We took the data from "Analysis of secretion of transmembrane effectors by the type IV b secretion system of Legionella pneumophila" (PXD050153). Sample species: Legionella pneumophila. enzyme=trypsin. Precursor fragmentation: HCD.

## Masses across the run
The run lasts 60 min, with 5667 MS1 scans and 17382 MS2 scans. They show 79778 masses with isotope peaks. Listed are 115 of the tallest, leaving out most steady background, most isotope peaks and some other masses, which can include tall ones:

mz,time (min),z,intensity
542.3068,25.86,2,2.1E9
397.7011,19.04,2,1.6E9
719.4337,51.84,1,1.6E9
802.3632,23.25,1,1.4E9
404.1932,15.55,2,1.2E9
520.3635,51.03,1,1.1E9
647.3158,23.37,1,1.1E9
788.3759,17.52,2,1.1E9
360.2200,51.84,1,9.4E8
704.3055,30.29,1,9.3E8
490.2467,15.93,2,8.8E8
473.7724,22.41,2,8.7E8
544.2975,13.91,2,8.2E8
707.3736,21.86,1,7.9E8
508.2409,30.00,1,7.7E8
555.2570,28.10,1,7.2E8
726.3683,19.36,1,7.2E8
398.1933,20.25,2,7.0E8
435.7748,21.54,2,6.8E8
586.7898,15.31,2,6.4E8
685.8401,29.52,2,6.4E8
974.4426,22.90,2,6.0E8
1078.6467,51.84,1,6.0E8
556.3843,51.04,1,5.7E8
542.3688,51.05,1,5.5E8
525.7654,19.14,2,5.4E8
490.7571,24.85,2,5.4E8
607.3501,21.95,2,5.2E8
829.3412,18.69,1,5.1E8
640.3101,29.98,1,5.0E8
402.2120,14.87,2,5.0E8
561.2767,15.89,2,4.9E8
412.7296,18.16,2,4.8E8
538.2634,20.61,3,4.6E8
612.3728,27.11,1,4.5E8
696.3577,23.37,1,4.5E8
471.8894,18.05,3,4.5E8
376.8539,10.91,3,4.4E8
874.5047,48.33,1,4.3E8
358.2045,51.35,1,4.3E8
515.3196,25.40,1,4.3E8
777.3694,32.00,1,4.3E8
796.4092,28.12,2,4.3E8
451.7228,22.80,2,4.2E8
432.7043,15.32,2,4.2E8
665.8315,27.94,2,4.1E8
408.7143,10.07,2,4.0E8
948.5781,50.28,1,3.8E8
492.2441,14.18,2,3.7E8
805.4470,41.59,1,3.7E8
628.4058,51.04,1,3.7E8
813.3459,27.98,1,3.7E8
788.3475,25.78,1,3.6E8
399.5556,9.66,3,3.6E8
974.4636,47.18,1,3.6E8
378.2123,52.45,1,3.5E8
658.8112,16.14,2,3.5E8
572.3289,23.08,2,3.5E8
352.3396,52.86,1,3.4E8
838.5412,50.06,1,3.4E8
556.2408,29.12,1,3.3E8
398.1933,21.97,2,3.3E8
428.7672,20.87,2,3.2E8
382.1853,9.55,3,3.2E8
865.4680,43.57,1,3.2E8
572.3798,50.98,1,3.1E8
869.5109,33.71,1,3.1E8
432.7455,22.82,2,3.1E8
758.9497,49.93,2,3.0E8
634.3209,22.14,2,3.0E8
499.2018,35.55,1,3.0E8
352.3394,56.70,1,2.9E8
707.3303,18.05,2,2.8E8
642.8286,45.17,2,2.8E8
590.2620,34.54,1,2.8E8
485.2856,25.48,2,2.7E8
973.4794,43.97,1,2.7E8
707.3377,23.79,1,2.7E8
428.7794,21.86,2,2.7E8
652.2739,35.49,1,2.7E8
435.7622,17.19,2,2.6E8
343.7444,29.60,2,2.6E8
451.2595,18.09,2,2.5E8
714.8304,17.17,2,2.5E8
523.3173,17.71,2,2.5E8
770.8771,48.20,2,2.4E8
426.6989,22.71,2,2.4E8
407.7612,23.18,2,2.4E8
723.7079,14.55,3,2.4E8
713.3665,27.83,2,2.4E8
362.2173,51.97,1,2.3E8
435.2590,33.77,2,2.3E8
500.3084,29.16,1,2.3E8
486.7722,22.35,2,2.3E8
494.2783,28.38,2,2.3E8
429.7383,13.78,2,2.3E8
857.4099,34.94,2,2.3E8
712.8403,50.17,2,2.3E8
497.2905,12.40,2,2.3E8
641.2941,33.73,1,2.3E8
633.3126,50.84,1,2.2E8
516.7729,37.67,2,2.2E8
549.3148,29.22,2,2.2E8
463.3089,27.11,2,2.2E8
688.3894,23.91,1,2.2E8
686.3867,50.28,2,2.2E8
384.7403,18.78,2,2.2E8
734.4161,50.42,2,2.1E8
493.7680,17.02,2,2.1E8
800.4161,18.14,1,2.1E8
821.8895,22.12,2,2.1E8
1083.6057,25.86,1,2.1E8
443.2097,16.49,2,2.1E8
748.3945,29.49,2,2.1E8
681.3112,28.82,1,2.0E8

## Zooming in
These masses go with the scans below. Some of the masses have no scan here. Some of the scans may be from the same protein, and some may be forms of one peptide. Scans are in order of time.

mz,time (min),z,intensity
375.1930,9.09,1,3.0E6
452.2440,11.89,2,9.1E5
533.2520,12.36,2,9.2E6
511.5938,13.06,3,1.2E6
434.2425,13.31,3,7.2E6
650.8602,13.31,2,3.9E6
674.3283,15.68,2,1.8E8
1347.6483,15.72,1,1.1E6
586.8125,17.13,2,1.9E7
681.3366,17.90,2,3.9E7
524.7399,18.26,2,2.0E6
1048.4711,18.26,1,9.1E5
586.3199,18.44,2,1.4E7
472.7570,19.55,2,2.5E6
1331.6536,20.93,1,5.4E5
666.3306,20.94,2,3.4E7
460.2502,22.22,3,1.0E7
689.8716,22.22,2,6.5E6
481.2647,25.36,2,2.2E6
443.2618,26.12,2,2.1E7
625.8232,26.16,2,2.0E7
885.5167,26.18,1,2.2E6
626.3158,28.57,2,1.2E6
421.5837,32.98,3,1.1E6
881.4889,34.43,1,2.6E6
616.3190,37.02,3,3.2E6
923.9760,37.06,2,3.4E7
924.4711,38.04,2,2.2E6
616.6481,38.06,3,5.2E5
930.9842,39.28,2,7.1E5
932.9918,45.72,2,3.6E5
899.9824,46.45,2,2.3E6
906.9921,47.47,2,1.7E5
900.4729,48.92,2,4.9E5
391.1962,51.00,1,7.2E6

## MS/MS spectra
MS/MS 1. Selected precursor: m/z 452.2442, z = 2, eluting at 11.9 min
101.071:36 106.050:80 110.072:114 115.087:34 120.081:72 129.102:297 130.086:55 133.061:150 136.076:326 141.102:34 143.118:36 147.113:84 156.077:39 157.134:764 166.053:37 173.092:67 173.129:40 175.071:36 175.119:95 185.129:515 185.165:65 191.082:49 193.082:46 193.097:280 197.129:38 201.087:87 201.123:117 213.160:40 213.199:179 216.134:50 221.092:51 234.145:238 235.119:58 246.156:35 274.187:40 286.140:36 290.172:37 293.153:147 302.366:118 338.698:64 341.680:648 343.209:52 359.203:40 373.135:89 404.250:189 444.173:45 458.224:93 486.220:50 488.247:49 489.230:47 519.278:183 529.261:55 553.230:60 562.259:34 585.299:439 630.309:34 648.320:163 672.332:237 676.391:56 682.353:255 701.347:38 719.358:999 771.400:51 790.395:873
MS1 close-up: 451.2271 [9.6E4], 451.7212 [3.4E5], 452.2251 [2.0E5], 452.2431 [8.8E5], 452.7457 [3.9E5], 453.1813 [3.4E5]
Ions assigned:
y1-H2O: 129.102
y1-NH3: 130.086
y1: 147.113
a2: 157.134
int AE-CO: 173.092
int IS-CO: 173.129
b2: 185.129
int AE: 201.087
int IS: 201.123
y2-H2O: 216.134
y2: 234.145
int N[+0.9840]GI: 286.140
int AEN[+0.9840]G: 373.135
y4: 404.250
y5: 519.278
y6-H2O: 630.309
y6: 648.320
y7-H2O: 701.347
y7: 719.358
y8: 790.395
Best hit: IAAEN[+0.9840]GISK
Confidence: 0.99
Protein: LemA family protein (JBJ86_13905, A0A128R0K6)

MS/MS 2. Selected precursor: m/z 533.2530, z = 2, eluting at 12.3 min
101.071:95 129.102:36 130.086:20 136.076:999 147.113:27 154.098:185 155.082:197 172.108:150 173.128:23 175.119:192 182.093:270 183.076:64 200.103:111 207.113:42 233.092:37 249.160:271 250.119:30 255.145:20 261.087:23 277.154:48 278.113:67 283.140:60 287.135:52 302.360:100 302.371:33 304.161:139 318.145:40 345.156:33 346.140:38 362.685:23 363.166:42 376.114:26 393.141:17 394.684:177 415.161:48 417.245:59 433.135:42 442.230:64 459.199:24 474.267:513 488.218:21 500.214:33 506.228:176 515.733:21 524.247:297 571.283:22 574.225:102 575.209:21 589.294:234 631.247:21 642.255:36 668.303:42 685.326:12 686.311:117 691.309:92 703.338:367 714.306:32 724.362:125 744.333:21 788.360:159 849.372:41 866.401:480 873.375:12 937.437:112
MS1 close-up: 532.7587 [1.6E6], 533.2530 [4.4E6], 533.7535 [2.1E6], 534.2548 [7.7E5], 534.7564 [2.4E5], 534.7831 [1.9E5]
Ions assigned:
a1: 101.071
immonium Y: 136.076
a2: 172.108
y1: 175.119
b2-H2O: 182.093
b2-NH3: 183.076
b2: 200.103
int YN-CO: 250.119
int YN: 278.113
y2-NH3: 287.135
y2: 304.161
b3-H2O: 345.156
b3-NH3: 346.140
b3: 363.166
int YND: 393.141
y3: 417.245
b4-H2O: 459.199
y4: 474.267
parent-H2O^2: 524.247
y5-H2O: 571.283
b5-H2O: 574.225
b5-NH3: 575.209
y5: 589.294
b6-H2O: 631.247
y6-H2O: 685.326
y6-NH3: 686.311
y6: 703.338
b7-H2O: 744.333
y7-NH3: 849.372
y7: 866.401
b8-H2O: 873.375
y8: 937.437
Best hit: QAYNDGIER
Confidence: 0.99
Protein: LemA family protein (JBJ86_13905, A0A128R0K6)

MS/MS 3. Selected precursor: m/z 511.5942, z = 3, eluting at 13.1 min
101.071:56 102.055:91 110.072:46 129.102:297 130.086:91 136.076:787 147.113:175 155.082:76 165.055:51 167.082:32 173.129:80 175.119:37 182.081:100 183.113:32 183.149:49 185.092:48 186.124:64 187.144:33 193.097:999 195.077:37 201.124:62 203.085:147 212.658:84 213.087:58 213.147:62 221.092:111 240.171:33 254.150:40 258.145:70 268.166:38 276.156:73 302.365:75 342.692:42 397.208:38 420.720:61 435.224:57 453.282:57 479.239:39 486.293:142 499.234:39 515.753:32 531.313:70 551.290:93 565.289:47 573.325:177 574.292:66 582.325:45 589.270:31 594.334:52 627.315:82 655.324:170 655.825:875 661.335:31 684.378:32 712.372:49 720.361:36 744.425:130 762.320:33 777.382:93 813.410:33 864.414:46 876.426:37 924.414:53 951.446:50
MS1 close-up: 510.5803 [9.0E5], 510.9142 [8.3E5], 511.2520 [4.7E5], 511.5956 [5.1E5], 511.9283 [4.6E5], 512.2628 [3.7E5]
Ions assigned:
immonium E: 102.055
y1-H2O: 129.102
y1-NH3: 130.086
y1: 147.113
b2: 186.124
y2-H2O: 258.145
y2: 276.156
b5: 453.282
y4: 486.293
y5: 573.325
b6: 582.325
y6: 720.361
y7: 777.382
b9: 813.410
y8: 864.414
y9: 951.446
Best hit: GKGPIESSGM[+15.9949]SPIEK
Confidence: 0.99
Protein: ATP synthase subunit alpha 2 (atpA2, Q5ZR99)

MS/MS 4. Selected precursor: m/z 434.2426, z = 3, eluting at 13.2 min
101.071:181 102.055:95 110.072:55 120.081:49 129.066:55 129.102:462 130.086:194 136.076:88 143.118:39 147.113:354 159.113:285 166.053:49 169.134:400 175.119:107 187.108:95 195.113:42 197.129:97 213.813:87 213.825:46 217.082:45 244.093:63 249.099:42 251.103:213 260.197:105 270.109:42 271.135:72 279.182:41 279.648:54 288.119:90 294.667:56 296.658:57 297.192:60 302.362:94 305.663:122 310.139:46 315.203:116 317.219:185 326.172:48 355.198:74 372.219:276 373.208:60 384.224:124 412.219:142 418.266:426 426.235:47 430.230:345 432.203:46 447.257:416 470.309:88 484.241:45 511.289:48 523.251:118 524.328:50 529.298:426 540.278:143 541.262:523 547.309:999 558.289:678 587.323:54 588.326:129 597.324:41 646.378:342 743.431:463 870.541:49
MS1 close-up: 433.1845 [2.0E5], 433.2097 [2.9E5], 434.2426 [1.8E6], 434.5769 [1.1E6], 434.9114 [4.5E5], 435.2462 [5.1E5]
Ions assigned:
immonium Q: 101.071
y1-H2O: 129.102
y1-NH3: 130.086
y1: 147.113
y3^2: 159.113
int PV-CO: 169.134
int SV: 187.108
int PV: 197.129
int DQ: 244.093
y2: 260.197
int Q[+0.9840]TG-H2O: 270.109
b5-NH3^2: 271.135
b5^2: 279.648
int Q[+0.9840]TG: 288.119
b3-H2O: 297.192
b3: 315.203
y3: 317.219
int PVQ[+0.9840]: 326.172
y7^2: 372.219
b4-H2O: 412.219
y4: 418.266
b4: 430.230
b9-NH3^2: 484.241
y5-H2O: 529.298
b5-H2O: 540.278
b5-NH3: 541.262
y5: 547.309
b5: 558.289
int PVQ[+0.9840]TGL: 597.324
y6: 646.378
y7: 743.431
Best hit: KSVDQPVQ[+0.9840]TGLK
Confidence: 0.99
Protein: ATP synthase subunit alpha 2 (atpA2, Q5ZR99)

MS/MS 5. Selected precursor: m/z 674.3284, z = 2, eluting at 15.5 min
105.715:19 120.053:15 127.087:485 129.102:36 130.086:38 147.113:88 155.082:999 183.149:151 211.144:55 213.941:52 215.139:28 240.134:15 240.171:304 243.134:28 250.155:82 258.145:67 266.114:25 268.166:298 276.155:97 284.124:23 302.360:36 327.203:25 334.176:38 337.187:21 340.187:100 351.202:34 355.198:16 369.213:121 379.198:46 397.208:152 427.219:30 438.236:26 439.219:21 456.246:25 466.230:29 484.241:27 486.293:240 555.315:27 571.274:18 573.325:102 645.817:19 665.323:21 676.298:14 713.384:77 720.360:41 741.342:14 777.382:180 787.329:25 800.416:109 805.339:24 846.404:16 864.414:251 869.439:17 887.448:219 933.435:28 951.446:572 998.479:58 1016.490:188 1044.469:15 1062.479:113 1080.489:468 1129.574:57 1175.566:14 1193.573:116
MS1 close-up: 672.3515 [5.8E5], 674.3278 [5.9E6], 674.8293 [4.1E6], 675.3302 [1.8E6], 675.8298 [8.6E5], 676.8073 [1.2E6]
Relative to scan 3, this peptide measures about 185.12 Da lighter. Shared peaks include that scan's y1, y2, y4, y5, y6, y7, y8 and y9. Moved by the same mass: that scan's b5 to 268.166 (b3 here), b6 to 397.208 (b4 here).
Ions assigned:
a2: 127.087
y1-H2O: 129.102
y1-NH3: 130.086
y1: 147.113
b2: 155.082
int PI-CO: 183.149
int PI: 211.144
int IE-CO: 215.139
a3: 240.171
int IE: 243.134
b3-H2O: 250.155
y2-H2O: 258.145
b3: 268.166
y2: 276.155
int PIE: 340.187
a4: 369.213
b4-H2O: 379.198
b4: 397.208
int PIES: 427.219
a5: 456.246
b5-H2O: 466.230
b5: 484.241
y4: 486.293
y5-H2O: 555.315
b6: 571.274
y5: 573.325
y12^2: 645.817
parent-H2O^2: 665.323
y7-CH4SO: 713.384
y6: 720.360
y7: 777.382
y8-CH4SO: 800.416
y8-H2O: 846.404
y8: 864.414
y9-CH4SO: 887.448
y9-H2O: 933.435
y9: 951.446
y10-CH4SO: 1016.490
y10-H2O: 1062.479
y10: 1080.489
y11-CH4SO: 1129.574
y11-H2O: 1175.566
y11: 1193.573
Best hit: GPIESSGM[+15.9949]SPIEK
Confidence: 0.99
Protein: ATP synthase subunit alpha 2 (atpA2, Q5ZR99)

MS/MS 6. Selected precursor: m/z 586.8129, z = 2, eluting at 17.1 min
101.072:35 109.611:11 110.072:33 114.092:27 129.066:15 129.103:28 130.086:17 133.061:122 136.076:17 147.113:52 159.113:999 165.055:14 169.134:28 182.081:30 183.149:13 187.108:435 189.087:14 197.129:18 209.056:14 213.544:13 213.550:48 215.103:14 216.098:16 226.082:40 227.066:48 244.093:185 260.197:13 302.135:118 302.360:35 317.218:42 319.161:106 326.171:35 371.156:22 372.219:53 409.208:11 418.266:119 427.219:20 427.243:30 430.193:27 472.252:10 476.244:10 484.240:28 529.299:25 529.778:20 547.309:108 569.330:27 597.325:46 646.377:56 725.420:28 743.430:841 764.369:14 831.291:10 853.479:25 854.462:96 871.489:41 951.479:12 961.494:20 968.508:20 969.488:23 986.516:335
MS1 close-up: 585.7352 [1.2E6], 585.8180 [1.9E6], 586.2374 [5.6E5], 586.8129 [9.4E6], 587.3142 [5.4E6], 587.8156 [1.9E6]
Relative to scan 4, this peptide measures about 128.09 Da lighter. Shared peaks include that scan's y1, y2, y3, y4, y5, y6, y7 and y7^2. Moved by the same mass: scan 4's b3 to 187.108 (b2 here), b4 to 302.135 (b3 here), b5 to 430.193 (b4 here).
Ions assigned:
immonium Q: 101.072
y1-H2O: 129.103
y1-NH3: 130.086
y1: 147.113
a2: 159.113
int PV-CO: 169.134
b2: 187.108
int PV: 197.129
int VD: 215.103
int DQ-CO: 216.098
int DQ: 244.093
y2: 260.197
b3: 302.135
y3: 317.218
int PVQ[+0.9840]: 326.171
y7^2: 372.219
y4: 418.266
int PVQ[+0.9840]T: 427.219
y8-H2O^2: 427.243
b4: 430.193
int PVQ[+0.9840]TG: 484.240
y5-H2O: 529.299
y5: 547.309
int PVQ[+0.9840]TGL: 597.325
y6: 646.377
y7-H2O: 725.420
y7: 743.430
y8-H2O: 853.479
y8-NH3: 854.462
y8: 871.489
y9-H2O: 968.508
y9-NH3: 969.488
y9: 986.516
Best hit: SVDQPVQ[+0.9840]TGLK
Confidence: 0.99
Protein: ATP synthase subunit alpha 2 (atpA2, Q5ZR99)

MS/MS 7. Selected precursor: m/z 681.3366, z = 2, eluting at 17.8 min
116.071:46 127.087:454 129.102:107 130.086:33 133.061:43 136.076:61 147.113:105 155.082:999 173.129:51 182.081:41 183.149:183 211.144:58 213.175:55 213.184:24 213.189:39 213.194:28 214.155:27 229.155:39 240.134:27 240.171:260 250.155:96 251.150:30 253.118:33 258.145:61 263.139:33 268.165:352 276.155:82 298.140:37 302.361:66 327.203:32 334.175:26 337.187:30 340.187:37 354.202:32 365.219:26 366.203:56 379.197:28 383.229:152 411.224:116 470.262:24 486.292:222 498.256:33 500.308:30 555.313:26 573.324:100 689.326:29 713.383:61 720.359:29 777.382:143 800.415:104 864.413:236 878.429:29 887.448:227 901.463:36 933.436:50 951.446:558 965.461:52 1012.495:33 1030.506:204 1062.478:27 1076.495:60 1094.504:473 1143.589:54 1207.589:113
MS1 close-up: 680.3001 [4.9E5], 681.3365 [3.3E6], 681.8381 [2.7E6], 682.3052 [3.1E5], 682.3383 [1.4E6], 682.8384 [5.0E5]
Compared with scan 5, this peptide measures about 14.02 Da heavier. Shared peaks include that scan's y1, y2, y4, y5, y6, y7, y8 and y9. Shifted by that mass: scan 5's b4 to 411.224, b5 to 498.256, y10 to 1094.504, y11 to 1207.589.
Ions assigned:
a2: 127.087
y1-H2O: 129.102
y1-NH3: 130.086
y1: 147.113
b2: 155.082
int PI-CO: 183.149
int PI: 211.144
a3: 240.171
b3-H2O: 250.155
y2-H2O: 258.145
b3: 268.165
y2: 276.155
int PIE: 340.187
int PIE[+14.0157]: 354.202
a4: 383.229
b4: 411.224
a5: 470.262
y4: 486.292
b5: 498.256
y5-H2O: 555.313
y5: 573.324
y7-CH4SO: 713.383
y6: 720.359
y7: 777.382
y8-CH4SO: 800.415
y8: 864.413
y9-CH4SO: 887.448
y9-H2O: 933.436
y9: 951.446
y10-CH4SO: 1030.506
y10-H2O: 1076.495
y10: 1094.504
y11-CH4SO: 1143.589
y11: 1207.589
Best hit: GPIE[+14.0157]SSGM[+15.9949]SPIEK
Confidence: 0.90
Protein: ATP synthase subunit alpha 2 (atpA2, Q5ZR99)

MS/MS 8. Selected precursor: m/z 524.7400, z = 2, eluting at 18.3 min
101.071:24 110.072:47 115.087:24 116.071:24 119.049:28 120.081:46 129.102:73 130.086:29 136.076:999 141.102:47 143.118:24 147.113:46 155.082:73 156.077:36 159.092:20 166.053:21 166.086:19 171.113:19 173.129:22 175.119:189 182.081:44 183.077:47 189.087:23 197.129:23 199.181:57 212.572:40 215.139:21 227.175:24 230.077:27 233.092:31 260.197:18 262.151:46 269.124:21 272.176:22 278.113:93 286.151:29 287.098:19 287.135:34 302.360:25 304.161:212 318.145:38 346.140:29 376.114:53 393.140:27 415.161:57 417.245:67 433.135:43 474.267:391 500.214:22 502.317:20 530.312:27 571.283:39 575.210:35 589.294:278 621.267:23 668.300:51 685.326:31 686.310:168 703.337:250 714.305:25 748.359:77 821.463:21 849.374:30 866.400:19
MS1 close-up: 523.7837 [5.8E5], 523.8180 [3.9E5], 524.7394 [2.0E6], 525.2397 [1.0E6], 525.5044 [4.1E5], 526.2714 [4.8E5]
Against scan 2, this peptide measures about 17.03 Da lighter. Recurring here: scan 2's y1, y2, y3, y4, y5, y6 and y7. Shifted by that mass: that scan's b2 to 183.077, b3 to 346.140.
Ions assigned:
immonium Q: 101.071
immonium Y: 136.076
int GI-CO: 143.118
a2: 155.082
int GI: 171.113
y1: 175.119
b2: 183.077
int ND: 230.077
int YN: 278.113
y2-H2O: 286.151
int NDG: 287.098
y2-NH3: 287.135
y2: 304.161
a3: 318.145
b3: 346.140
int YND: 393.140
y3: 417.245
y4: 474.267
y5-H2O: 571.283
b5: 575.210
y5: 589.294
y6-H2O: 685.326
y6-NH3: 686.310
y6: 703.337
y7-NH3: 849.374
y7: 866.400
Best hit: [-17.0265]-QAYNDGIER
Confidence: 0.99
Protein: LemA family protein (JBJ86_13905, A0A128R0K6)

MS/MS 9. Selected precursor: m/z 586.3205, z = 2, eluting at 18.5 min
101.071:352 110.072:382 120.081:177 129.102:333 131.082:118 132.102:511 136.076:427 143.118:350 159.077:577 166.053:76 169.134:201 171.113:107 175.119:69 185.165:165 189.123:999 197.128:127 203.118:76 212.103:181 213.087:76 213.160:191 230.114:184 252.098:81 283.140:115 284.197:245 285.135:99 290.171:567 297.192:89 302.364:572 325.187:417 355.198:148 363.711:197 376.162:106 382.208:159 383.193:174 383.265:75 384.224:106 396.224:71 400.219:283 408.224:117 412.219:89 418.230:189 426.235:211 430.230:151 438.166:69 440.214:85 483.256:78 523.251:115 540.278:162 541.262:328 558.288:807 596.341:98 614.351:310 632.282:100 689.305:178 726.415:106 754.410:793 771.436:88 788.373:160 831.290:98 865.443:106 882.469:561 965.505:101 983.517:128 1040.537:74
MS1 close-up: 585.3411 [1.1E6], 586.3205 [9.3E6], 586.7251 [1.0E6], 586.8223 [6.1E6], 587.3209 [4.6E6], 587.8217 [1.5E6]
Against scan 4, this peptide measures about 129.08 Da lighter. The peaks in common include that scan's b4 and b5. Shifted by that mass: that scan's y5 to 418.230 (y4 here), y7 to 614.351 (y6 here).
Ions assigned:
immonium Q: 101.071
int TG-CO: 131.082
y1: 132.102
int TG: 159.077
int PV-CO: 169.134
y2-H2O: 171.113
y2: 189.123
int PV: 197.128
int QT-H2O: 212.103
int QT: 230.114
y3: 290.171
b3-H2O: 297.192
int QPV: 325.187
y4-H2O: 400.219
b4-H2O: 412.219
y4: 418.230
int PVQT: 426.235
b4: 430.230
int VDQP: 440.214
b9-H2O^2: 483.256
b5-H2O: 540.278
b5-NH3: 541.262
b5: 558.288
y6-H2O: 596.341
y6: 614.351
a7: 726.415
b7: 754.410
b8-NH3: 865.443
b8: 882.469
b9-H2O: 965.505
b9: 983.517
b10: 1040.537
Best hit: KSVDQPVQTGL
Confidence: 0.99
Protein: ATP synthase subunit alpha 2 (atpA2, Q5ZR99)

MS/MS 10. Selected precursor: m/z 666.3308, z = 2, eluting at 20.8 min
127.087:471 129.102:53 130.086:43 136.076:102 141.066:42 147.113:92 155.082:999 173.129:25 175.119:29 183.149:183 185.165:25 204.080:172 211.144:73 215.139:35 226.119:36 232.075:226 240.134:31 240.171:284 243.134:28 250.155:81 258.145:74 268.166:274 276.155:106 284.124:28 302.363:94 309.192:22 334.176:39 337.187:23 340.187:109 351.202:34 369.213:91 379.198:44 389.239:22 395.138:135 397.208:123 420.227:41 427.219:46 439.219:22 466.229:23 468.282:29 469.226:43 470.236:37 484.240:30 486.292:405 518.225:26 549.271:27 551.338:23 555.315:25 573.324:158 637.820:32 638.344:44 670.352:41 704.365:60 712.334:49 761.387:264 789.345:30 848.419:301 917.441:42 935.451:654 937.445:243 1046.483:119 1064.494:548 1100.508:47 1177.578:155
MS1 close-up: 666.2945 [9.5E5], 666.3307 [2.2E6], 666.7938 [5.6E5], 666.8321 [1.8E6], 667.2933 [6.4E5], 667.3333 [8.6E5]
Against scan 5, the neutral mass is about 16.00 Da lighter. Recurring here: that scan's b2, b3, b4, b5, y1, y2, y4 and y5. Shifted by that mass: that scan's y6 to 704.365, y7 to 761.387, y8 to 848.419, y9 to 935.451, y10 to 1064.494.
Ions assigned:
a2: 127.087
y1-H2O: 129.102
y1-NH3: 130.086
y1: 147.113
b2: 155.082
int PI-CO: 183.149
int PI: 211.144
int IE-CO: 215.139
a3: 240.171
int IE: 243.134
b3-H2O: 250.155
y2-H2O: 258.145
b3: 268.166
y2: 276.155
int PIE: 340.187
a4: 369.213
b4-H2O: 379.198
y3: 389.239
b4: 397.208
int PIES: 427.219
b5-H2O: 466.229
y4-H2O: 468.282
b5: 484.240
y4: 486.292
y5-H2O: 555.315
y5: 573.324
y12^2: 637.820
y6: 704.365
y7: 761.387
y8: 848.419
y9-H2O: 917.441
y9: 935.451
y10-H2O: 1046.483
y10: 1064.494
y11: 1177.578
Best hit: GPIESSGMSPIEK
Confidence: 0.99
Protein: ATP synthase subunit alpha 2 (atpA2, Q5ZR99)

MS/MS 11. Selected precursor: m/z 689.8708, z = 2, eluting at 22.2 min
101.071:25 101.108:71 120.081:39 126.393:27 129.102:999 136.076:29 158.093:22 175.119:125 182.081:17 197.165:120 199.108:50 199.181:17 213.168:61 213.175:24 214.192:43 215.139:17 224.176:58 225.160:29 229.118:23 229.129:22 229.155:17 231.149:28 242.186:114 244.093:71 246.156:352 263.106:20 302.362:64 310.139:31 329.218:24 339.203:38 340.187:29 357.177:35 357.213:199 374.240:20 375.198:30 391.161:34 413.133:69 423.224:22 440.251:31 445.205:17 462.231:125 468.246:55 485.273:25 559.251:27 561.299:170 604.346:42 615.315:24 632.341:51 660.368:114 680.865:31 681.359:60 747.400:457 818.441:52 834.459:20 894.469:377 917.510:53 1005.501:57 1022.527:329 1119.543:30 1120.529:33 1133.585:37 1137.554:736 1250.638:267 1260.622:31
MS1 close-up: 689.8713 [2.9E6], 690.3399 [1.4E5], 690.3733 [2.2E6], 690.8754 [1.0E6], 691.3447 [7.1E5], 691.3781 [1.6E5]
Ions assigned:
immonium Q: 101.071
a1: 101.108
immonium F: 120.081
y1-NH3: 158.093
y1: 175.119
a2: 214.192
b2-H2O: 224.176
b2-NH3: 225.160
int ID: 229.118
y2-NH3: 229.129
b2: 242.186
int DQ: 244.093
y2: 246.156
a3: 329.218
b3-H2O: 339.203
b3-NH3: 340.187
int IDQ: 357.177
b3: 357.213
y3: 375.198
int DQF: 391.161
y4-NH3: 445.205
y4: 462.231
b4-NH3: 468.246
b4: 485.273
y5: 561.299
a5: 604.346
b5-NH3: 615.315
b5: 632.341
y6: 660.368
parent-H2O^2: 680.865
parent-NH3^2: 681.359
y7: 747.400
b7: 818.441
y8: 894.469
b8: 917.510
y9-NH3: 1005.501
y9: 1022.527
y10-H2O: 1119.543
y10-NH3: 1120.529
b10: 1133.585
y10: 1137.554
y11: 1250.638
Best hit: KIDQFSVVSEAR
Confidence: 0.99
Protein: ATP synthase subunit alpha 2 (atpA2, Q5ZR99)

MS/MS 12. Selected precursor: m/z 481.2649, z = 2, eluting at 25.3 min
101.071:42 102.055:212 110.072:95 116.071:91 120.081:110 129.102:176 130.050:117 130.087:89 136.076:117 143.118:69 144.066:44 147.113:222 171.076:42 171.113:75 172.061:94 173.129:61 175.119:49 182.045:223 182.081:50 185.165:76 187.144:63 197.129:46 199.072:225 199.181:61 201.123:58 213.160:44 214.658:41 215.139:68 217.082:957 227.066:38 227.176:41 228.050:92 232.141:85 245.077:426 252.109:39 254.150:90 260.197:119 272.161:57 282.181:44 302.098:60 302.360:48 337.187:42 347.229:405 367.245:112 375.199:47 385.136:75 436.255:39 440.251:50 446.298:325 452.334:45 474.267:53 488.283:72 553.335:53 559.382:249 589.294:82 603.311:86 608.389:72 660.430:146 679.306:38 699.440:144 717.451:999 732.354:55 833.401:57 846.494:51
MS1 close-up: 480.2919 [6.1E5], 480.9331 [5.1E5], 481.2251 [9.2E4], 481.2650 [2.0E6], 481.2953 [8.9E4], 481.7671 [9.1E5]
Ions assigned:
immonium E: 102.055
y1-H2O: 129.102
y1-NH3: 130.087
y1: 147.113
int SL-CO: 173.129
int IV-CO: 185.165
int SL: 201.123
int IV: 213.160
y4-NH3^2: 215.139
a2: 217.082
b2-H2O: 227.066
b2-NH3: 228.050
b2: 245.077
int GTI-H2O: 254.150
y2: 260.197
int GTI: 272.161
b3: 302.098
y3: 347.229
b4-H2O: 385.136
y4: 446.298
y5: 559.382
y6: 660.430
y7-H2O: 699.440
y7: 717.451
y8: 846.494
Best hit: N[+0.9840]EGTIVSLK
Confidence: 0.95
Protein: ATP synthase subunit alpha 2 (atpA2, Q5ZR99)

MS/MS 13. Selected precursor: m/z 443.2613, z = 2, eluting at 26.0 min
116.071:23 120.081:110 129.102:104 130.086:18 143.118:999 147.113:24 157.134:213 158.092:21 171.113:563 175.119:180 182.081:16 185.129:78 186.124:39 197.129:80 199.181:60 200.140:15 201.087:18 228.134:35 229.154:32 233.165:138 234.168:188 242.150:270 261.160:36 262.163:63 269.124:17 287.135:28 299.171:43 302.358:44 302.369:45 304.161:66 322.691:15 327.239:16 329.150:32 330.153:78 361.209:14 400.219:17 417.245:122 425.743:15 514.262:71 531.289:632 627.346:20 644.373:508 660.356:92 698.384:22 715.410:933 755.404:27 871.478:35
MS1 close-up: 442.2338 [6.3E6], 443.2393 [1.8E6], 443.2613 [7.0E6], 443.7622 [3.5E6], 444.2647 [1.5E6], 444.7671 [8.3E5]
Ions assigned:
a2: 143.118
int LA-CO: 157.134
y1-NH3: 158.092
b2: 171.113
y1: 175.119
int LA: 185.129
int LN-CO: 200.140
int LN: 228.134
b3: 242.150
y2-NH3: 287.135
int ALN: 299.171
y2: 304.161
y5^2: 322.691
y3-NH3: 400.219
y3: 417.245
y4-NH3: 514.262
y4: 531.289
y5-NH3: 627.346
y5: 644.373
y6-NH3: 698.384
y6: 715.410
Best hit: GLALNLER
Confidence: 0.99
Protein: ATP synthase subunit alpha 2 (atpA2, Q5ZR99)

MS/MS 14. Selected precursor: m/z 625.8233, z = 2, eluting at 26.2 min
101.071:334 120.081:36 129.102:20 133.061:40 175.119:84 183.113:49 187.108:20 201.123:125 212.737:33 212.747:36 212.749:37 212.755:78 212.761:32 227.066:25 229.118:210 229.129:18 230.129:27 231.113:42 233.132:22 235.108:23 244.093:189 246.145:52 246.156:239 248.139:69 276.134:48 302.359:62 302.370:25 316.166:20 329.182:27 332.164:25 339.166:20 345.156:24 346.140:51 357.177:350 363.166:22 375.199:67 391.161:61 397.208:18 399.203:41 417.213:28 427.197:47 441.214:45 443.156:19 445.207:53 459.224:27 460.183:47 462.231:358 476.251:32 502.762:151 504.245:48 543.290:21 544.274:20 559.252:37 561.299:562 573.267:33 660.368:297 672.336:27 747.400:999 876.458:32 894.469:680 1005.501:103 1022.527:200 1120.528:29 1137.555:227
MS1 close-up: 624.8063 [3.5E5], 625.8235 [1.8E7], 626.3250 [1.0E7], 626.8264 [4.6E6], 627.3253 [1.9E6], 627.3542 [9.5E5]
Compared with scan 11, the neutral mass is about 128.10 Da lighter. Shared peaks include scan 11's y3, y4, y5, y6, y7, y8, y9 and y10. Moved by the same mass: that scan's b3 to 229.118 (b2 here), b4 to 357.177 (b3 here), b5 to 504.245 (b4 here).
Ions assigned:
immonium Q: 101.071
immonium F: 120.081
y1: 175.119
int SV: 187.108
a2: 201.123
b2: 229.118
y2-NH3: 229.129
int FS: 235.108
int DQ: 244.093
y2: 246.156
int QF-CO: 248.139
int QF: 276.134
a3: 329.182
b3-H2O: 339.166
int QFS-H2O: 345.156
b3: 357.177
int QFS: 363.166
y3: 375.199
int DQF: 391.161
y4-NH3: 445.207
y4: 462.231
a4: 476.251
y9-H2O^2: 502.762
b4: 504.245
y5-H2O: 543.290
y5-NH3: 544.274
y5: 561.299
b5-H2O: 573.267
y6: 660.368
b6-H2O: 672.336
y7: 747.400
y8: 894.469
y9: 1022.527
y10-NH3: 1120.528
y10: 1137.555
Best hit: IDQFSVVSEAR
Confidence: 0.99
Protein: ATP synthase subunit alpha 2 (atpA2, Q5ZR99)

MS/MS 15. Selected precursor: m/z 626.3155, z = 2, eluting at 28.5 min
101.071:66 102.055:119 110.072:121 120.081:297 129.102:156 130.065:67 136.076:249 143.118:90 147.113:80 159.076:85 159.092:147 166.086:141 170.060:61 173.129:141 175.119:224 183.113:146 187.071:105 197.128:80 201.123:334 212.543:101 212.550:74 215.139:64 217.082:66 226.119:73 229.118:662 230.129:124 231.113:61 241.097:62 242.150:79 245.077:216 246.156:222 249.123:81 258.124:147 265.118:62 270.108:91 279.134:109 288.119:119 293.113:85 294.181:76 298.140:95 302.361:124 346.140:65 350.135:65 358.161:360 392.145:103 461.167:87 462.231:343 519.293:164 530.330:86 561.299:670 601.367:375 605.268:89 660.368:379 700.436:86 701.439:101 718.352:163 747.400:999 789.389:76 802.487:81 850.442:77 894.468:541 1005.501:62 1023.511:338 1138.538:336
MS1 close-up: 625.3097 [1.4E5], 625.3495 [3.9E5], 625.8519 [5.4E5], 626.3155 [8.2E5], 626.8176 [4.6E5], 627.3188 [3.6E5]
Relative to scan 14, this peptide measures about 0.98 Da heavier. The peaks in common include scan 14's b2, y1, y2, y4, y5, y6, y7 and y8. Shifted by that mass: that scan's b3 to 358.161, y9 to 1023.511, y10 to 1138.538.
Ions assigned:
immonium E: 102.055
immonium F: 120.081
y1: 175.119
a2: 201.123
int SE: 217.082
b2: 229.118
int DQ[+0.9840]: 245.077
y2: 246.156
int SEA-H2O: 270.108
int SEA: 288.119
b3: 358.161
int DQ[+0.9840]F: 392.145
y4: 462.231
y5: 561.299
y6: 660.368
y7: 747.400
y8: 894.468
y9-H2O: 1005.501
y9: 1023.511
y10: 1138.538
Best hit: IDQ[+0.9840]FSVVSEAR
Confidence: 0.99
Protein: ATP synthase subunit alpha 2 (atpA2, Q5ZR99)

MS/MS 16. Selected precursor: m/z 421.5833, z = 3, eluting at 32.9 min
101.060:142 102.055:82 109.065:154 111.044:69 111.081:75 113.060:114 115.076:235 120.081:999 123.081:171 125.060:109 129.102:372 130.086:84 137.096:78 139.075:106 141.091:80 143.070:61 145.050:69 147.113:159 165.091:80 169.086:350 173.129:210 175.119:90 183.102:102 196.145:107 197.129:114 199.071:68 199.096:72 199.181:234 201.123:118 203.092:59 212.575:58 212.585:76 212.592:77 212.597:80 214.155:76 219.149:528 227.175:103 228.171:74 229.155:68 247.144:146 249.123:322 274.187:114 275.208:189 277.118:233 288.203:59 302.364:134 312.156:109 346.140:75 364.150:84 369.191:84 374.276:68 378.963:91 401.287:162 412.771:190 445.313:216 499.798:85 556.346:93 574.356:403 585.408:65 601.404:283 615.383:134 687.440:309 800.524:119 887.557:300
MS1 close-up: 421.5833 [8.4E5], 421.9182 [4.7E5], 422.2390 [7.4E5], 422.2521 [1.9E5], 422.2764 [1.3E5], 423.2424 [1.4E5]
Ions assigned:
immonium E: 102.055
immonium F: 120.081
y1-H2O: 129.102
y1-NH3: 130.086
y1: 147.113
a2: 219.149
b2: 247.144
y2: 275.208
int FES-H2O: 346.140
int FES: 364.150
y3: 374.276
y4: 445.313
y9-H2O^2: 499.798
y5-H2O: 556.346
y5: 574.356
y6: 687.440
y7: 800.524
y8: 887.557
Best hit: VFESLIEAVKK
Confidence: 0.99
Protein: LemA family protein (JBJ86_13905, A0A128R0K6)

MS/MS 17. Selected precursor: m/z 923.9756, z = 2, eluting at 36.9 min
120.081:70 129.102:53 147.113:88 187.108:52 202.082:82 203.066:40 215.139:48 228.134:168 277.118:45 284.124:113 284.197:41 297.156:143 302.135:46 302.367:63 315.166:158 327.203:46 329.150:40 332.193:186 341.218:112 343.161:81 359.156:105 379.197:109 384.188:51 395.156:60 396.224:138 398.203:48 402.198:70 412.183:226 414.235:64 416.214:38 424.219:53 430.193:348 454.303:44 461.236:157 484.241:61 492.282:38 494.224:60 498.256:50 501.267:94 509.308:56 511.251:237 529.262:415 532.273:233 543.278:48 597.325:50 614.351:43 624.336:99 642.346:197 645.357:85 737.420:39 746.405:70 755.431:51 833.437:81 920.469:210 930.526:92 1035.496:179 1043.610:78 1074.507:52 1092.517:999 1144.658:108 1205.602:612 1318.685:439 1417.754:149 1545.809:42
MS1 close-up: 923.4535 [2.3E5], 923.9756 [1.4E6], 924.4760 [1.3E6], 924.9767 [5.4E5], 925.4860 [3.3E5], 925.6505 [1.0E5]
Ions assigned:
y1-H2O: 129.102
y1: 147.113
int SV: 187.108
b2: 203.066
int TL: 215.139
int VGA: 228.134
b3-H2O: 284.124
int AVI: 284.197
b3: 302.135
y3-NH3: 315.166
int VGAV: 327.203
y3: 332.193
int GAVI: 341.218
b4: 359.156
a5: 402.198
b5-H2O: 412.183
b5: 430.193
y4: 461.236
a6: 501.267
b6-H2O: 511.251
b6: 529.262
y5: 532.273
a7: 614.351
b7-H2O: 624.336
b7: 642.346
y6: 645.357
b8-H2O: 737.420
y7: 746.405
b8: 755.431
y8: 833.437
y9: 920.469
y10: 1035.496
y11-H2O: 1074.507
y11: 1092.517
y12: 1205.602
y13: 1318.685
y14: 1417.754
y16: 1545.809
Best hit: DSVGAVILGDSSTLAEGQK
Confidence: 0.99
Protein: ATP synthase subunit alpha 2 (atpA2, Q5ZR99)

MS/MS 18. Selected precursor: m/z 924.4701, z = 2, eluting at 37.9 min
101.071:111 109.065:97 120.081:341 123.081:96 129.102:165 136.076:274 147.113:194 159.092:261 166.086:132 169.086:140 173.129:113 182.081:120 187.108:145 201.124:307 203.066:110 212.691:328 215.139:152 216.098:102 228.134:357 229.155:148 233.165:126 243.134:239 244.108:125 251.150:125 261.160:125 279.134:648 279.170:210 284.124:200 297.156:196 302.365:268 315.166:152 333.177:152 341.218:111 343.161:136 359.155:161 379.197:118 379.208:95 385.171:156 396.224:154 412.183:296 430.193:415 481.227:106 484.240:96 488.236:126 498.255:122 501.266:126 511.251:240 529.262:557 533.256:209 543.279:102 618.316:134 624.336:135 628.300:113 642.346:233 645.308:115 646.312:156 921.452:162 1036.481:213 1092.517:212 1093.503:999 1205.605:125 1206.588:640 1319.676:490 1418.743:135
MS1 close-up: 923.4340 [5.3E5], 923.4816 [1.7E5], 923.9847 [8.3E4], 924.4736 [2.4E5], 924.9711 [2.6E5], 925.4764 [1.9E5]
Compared with scan 17, the neutral mass is about 0.99 Da heavier. Shared peaks include that scan's b2, b4, b5, b6, b7 and y1. Shifted by that mass: scan 17's y3 to 333.177, y5 to 533.256, y9 to 921.452, y10 to 1036.481, y11 to 1093.503.
Ions assigned:
y1-H2O: 129.102
y1: 147.113
int SV: 187.108
b2: 203.066
int TL: 215.139
int VGA: 228.134
b3-H2O: 284.124
y3-H2O: 315.166
y3: 333.177
int GAVI: 341.218
b4: 359.155
b5-H2O: 412.183
b5: 430.193
a6: 501.266
b6-H2O: 511.251
b6: 529.262
y5: 533.256
b7-H2O: 624.336
b7: 642.346
y9: 921.452
y10: 1036.481
y11: 1093.503
y12: 1206.588
y13: 1319.676
y14: 1418.743
Best hit: DSVGAVILGDSSTLAEGQ[+0.9840]K
Confidence: 0.98
Protein: ATP synthase subunit alpha 2 (atpA2, Q5ZR99)

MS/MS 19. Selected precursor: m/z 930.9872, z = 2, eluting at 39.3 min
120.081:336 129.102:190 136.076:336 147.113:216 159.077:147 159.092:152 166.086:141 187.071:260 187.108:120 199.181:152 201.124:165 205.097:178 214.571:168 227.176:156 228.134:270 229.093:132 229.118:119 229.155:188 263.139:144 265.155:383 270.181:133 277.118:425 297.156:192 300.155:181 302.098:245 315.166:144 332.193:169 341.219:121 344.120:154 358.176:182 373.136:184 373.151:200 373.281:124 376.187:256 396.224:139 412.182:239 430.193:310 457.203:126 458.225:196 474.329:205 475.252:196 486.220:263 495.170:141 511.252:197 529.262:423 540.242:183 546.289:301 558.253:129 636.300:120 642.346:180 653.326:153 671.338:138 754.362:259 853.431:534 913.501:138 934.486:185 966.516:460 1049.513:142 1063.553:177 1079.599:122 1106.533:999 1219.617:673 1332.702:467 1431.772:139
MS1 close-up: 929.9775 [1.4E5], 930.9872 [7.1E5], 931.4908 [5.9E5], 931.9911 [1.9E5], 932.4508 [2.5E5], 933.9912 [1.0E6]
Compared with scan 17, this peptide measures about 14.02 Da heavier. Shared peaks include that scan's b5, b6, b7, y1 and y3. Shifted by that mass: that scan's y4 to 475.252, y5 to 546.289, y9 to 934.486, y10 to 1049.513, y11 to 1106.533.
Ions assigned:
y1-H2O: 129.102
y1: 147.113
int VGA: 228.134
y3-NH3: 315.166
y3: 332.193
int GAVI: 341.219
b5-H2O: 412.182
b5: 430.193
y4-NH3: 458.225
y4: 475.252
b6-H2O: 511.252
b6: 529.262
y5: 546.289
b7: 642.346
y9: 934.486
y10: 1049.513
y11: 1106.533
y12: 1219.617
y13: 1332.702
y14: 1431.772
Best hit: DSVGAVILGDSSTLAE[+14.0157]GQK
Confidence: 0.90
Protein: ATP synthase subunit alpha 2 (atpA2, Q5ZR99)

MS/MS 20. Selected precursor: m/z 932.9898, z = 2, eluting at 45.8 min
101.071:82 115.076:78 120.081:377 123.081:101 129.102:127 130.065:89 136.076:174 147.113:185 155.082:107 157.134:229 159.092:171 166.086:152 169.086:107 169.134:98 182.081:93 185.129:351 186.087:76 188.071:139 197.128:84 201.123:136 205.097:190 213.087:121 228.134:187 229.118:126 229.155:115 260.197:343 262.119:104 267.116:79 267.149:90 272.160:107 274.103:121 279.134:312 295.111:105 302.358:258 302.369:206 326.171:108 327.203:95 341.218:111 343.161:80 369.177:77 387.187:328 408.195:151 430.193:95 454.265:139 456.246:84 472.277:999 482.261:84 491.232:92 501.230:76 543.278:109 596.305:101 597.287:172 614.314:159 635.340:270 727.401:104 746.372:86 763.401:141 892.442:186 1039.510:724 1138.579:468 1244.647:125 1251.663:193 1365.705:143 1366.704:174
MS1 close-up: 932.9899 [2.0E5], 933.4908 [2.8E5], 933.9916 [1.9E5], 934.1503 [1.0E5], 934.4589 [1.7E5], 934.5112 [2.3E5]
Ions assigned:
immonium Q: 101.071
immonium F: 120.081
y1-H2O: 129.102
immonium Y: 136.076
y1: 147.113
a2: 157.134
b2: 185.129
int N[+0.9840]L-CO: 201.123
int PD: 213.087
int LN: 228.134
int N[+0.9840]L: 229.118
y2: 260.197
b3: 272.160
int ASN[+0.9840]: 274.103
int PDL: 326.171
int NLV: 327.203
int LNL: 341.218
int N[+0.9840]LN: 343.161
b4-H2O: 369.177
b4: 387.187
int SN[+0.9840]LN: 430.193
y4-H2O: 454.265
int N[+0.9840]LNL: 456.246
y4: 472.277
b5-H2O: 482.261
b6-H2O: 596.305
b6-NH3: 597.287
b6: 614.314
y5: 635.340
b7: 727.401
y6-NH3: 746.372
y6: 763.401
y7: 892.442
y8: 1039.510
y9: 1138.579
y10: 1251.663
y11: 1365.705
y11 13C: 1366.704
Best hit: IASN[+0.9840]LNLVFEQYPDLK
Confidence: 0.99
Protein: LemA family protein (JBJ86_13905, A0A128R0K6)

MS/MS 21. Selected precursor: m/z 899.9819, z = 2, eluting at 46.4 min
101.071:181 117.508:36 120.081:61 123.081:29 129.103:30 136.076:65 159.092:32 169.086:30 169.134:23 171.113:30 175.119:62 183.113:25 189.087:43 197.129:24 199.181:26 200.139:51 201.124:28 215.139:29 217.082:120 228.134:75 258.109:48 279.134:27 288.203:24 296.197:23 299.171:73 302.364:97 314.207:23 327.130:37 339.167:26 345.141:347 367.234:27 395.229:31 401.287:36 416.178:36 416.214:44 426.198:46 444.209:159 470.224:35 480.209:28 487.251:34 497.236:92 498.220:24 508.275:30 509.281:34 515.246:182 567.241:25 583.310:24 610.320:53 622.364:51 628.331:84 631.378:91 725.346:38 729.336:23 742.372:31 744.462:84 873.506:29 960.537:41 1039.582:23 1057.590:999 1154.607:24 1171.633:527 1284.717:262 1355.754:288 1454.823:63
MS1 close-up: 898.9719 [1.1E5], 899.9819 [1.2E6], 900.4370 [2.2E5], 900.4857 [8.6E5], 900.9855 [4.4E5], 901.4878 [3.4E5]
Ions assigned:
immonium Q: 101.071
int VA: 171.113
y1: 175.119
int IS-H2O: 183.113
a2: 189.087
int QV-CO: 200.139
int IS: 201.124
b2: 217.082
int QV: 228.134
int EQ: 258.109
y2: 288.203
int QVA: 299.171
b3-H2O: 327.130
b3: 345.141
y3: 401.287
a4: 416.214
b4-H2O: 426.198
b4: 444.209
a5: 487.251
b5-H2O: 497.236
b5-NH3: 498.220
b5: 515.246
b6-H2O: 610.320
b6: 628.331
y5: 631.378
b7-NH3: 725.346
b7: 742.372
y6: 744.462
y7: 873.506
y8: 960.537
y9-H2O: 1039.582
y9: 1057.590
y10-NH3: 1154.607
y10: 1171.633
y11: 1284.717
y12: 1355.754
y13: 1454.823
Best hit: SEQVALNPSEISE[+14.0157]LIR
Confidence: 0.90
Protein: ATP synthase subunit alpha 2 (atpA2, Q5ZR99)

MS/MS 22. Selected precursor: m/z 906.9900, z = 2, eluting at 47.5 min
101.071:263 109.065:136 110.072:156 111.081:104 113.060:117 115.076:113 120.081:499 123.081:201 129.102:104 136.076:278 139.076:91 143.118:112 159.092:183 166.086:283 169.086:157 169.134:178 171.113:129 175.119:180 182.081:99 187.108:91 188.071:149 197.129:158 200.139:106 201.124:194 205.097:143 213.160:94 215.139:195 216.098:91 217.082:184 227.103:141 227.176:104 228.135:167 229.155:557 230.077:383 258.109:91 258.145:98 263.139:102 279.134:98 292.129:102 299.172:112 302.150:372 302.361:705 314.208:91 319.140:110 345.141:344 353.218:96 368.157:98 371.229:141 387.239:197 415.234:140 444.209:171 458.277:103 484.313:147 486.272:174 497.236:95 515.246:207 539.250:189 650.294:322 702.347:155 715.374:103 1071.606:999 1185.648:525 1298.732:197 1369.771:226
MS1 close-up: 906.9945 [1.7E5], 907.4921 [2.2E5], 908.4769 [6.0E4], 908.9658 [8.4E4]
Ions assigned:
immonium Q: 101.071
y1: 175.119
b2: 217.082
int QVA: 299.172
b3: 345.141
b4: 444.209
b5-H2O: 497.236
b5: 515.246
y9: 1071.606
y10: 1185.648
y11: 1298.732
y12: 1369.771
Best hit: SEQVALNPSE[+14.0157]ISE[+14.0157]LIR
Confidence: 0.35
Protein: ATP synthase subunit alpha 2 (atpA2, Q5ZR99), if the peptide is right

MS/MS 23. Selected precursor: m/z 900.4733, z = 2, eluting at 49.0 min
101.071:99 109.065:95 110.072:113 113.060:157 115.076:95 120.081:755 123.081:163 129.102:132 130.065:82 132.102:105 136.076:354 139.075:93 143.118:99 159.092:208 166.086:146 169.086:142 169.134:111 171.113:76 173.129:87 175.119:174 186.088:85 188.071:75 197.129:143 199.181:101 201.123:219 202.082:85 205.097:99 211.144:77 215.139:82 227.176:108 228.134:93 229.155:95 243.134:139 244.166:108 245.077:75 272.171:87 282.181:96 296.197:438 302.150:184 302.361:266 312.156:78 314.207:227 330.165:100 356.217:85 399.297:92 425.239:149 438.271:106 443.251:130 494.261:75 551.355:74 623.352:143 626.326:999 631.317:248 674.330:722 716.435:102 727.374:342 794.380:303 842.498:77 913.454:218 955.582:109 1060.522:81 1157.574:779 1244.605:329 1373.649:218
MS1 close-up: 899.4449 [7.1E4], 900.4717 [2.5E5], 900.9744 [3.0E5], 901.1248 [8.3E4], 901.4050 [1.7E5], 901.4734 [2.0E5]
Ions assigned:
immonium Q: 101.071
immonium F: 120.081
immonium W: 159.092
a2: 173.129
y1: 175.119
int LL-CO: 199.181
b2: 201.123
int LE-CO: 215.139
int LL: 227.176
int LE: 243.134
b3-H2O: 296.197
int LES-H2O: 312.156
b3: 314.207
int LES: 330.165
int LLE: 356.217
int SLLE: 443.251
y5: 626.326
y6: 727.374
y7: 913.454
y8: 1060.522
y9: 1157.574
y10: 1244.605
y11: 1373.649
Best hit: LSLLESPFWTPPQER
Confidence: 0.99
Protein: Multidrug effflux MFS transporter (JBK99_03330, A0AAN5Q291)

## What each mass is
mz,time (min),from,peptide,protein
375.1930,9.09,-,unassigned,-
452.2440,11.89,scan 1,IAAEN[+0.9840]GISK,LemA family protein (A0A128R0K6)
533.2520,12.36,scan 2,QAYNDGIER,LemA family protein (A0A128R0K6)
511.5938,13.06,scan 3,GKGPIESSGM[+15.9949]SPIEK,atpA2
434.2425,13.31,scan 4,KSVDQPVQ[+0.9840]TGLK,atpA2
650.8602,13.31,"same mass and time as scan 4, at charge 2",KSVDQPVQ[+0.9840]TGLK,atpA2
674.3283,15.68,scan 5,GPIESSGM[+15.9949]SPIEK,atpA2
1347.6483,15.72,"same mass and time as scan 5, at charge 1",GPIESSGM[+15.9949]SPIEK,atpA2
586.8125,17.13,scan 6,SVDQPVQ[+0.9840]TGLK,atpA2
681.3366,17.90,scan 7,GPIE[+14.0157]SSGM[+15.9949]SPIEK,atpA2
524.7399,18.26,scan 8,[-17.0265]-QAYNDGIER,LemA family protein (A0A128R0K6)
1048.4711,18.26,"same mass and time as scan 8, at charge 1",[-17.0265]-QAYNDGIER,LemA family protein (A0A128R0K6)
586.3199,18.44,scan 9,KSVDQPVQTGL,atpA2
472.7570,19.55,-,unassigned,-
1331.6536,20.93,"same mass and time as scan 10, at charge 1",GPIESSGMSPIEK,atpA2
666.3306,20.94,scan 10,GPIESSGMSPIEK,atpA2
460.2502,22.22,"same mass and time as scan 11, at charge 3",KIDQFSVVSEAR,atpA2
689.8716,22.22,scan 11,KIDQFSVVSEAR,atpA2
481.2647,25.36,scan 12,N[+0.9840]EGTIVSLK,atpA2
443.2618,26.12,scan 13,GLALNLER,atpA2
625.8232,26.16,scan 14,IDQFSVVSEAR,atpA2
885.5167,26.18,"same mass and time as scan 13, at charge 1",GLALNLER,atpA2
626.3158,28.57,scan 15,IDQ[+0.9840]FSVVSEAR,atpA2
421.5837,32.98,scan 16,VFESLIEAVKK,LemA family protein (A0A128R0K6)
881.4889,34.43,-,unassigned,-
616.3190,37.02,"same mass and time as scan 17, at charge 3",DSVGAVILGDSSTLAEGQK,atpA2
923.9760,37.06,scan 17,DSVGAVILGDSSTLAEGQK,atpA2
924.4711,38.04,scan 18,DSVGAVILGDSSTLAEGQ[+0.9840]K,atpA2
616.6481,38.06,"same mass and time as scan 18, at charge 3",DSVGAVILGDSSTLAEGQ[+0.9840]K,atpA2
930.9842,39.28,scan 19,DSVGAVILGDSSTLAE[+14.0157]GQK,atpA2
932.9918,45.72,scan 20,IASN[+0.9840]LNLVFEQYPDLK,LemA family protein (A0A128R0K6)
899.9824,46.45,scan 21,SEQVALNPSEISE[+14.0157]LIR,atpA2
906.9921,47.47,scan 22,SEQVALNPSE[+14.0157]ISE[+14.0157]LIR (only a guess),"atpA2, if the peptide is right"
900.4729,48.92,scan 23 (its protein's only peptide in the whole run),LSLLESPFWTPPQER,Multidrug effflux MFS transporter (A0AAN5Q291) (rests on one peptide)
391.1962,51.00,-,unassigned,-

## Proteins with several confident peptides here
- Scans 1, 2, 8, 16 and 20: 4 peptides of LemA family protein (JBJ86_13905, A0A128R0K6). These scans cover residues 50-60, 92-116 and 140-148 of its 193 residues.
- Scans 3, 4, 5, 6, 7, 9, 10, 11, 12, 13, 14, 15, 17, 18, 19 and 21: 11 peptides of ATP synthase subunit alpha 2 (atpA2, Q5ZR99). These scans cover residues 2-17, 19-39, 65-91, 121-135 and 144-155 of its 517 residues. Scan 22 may belong here too.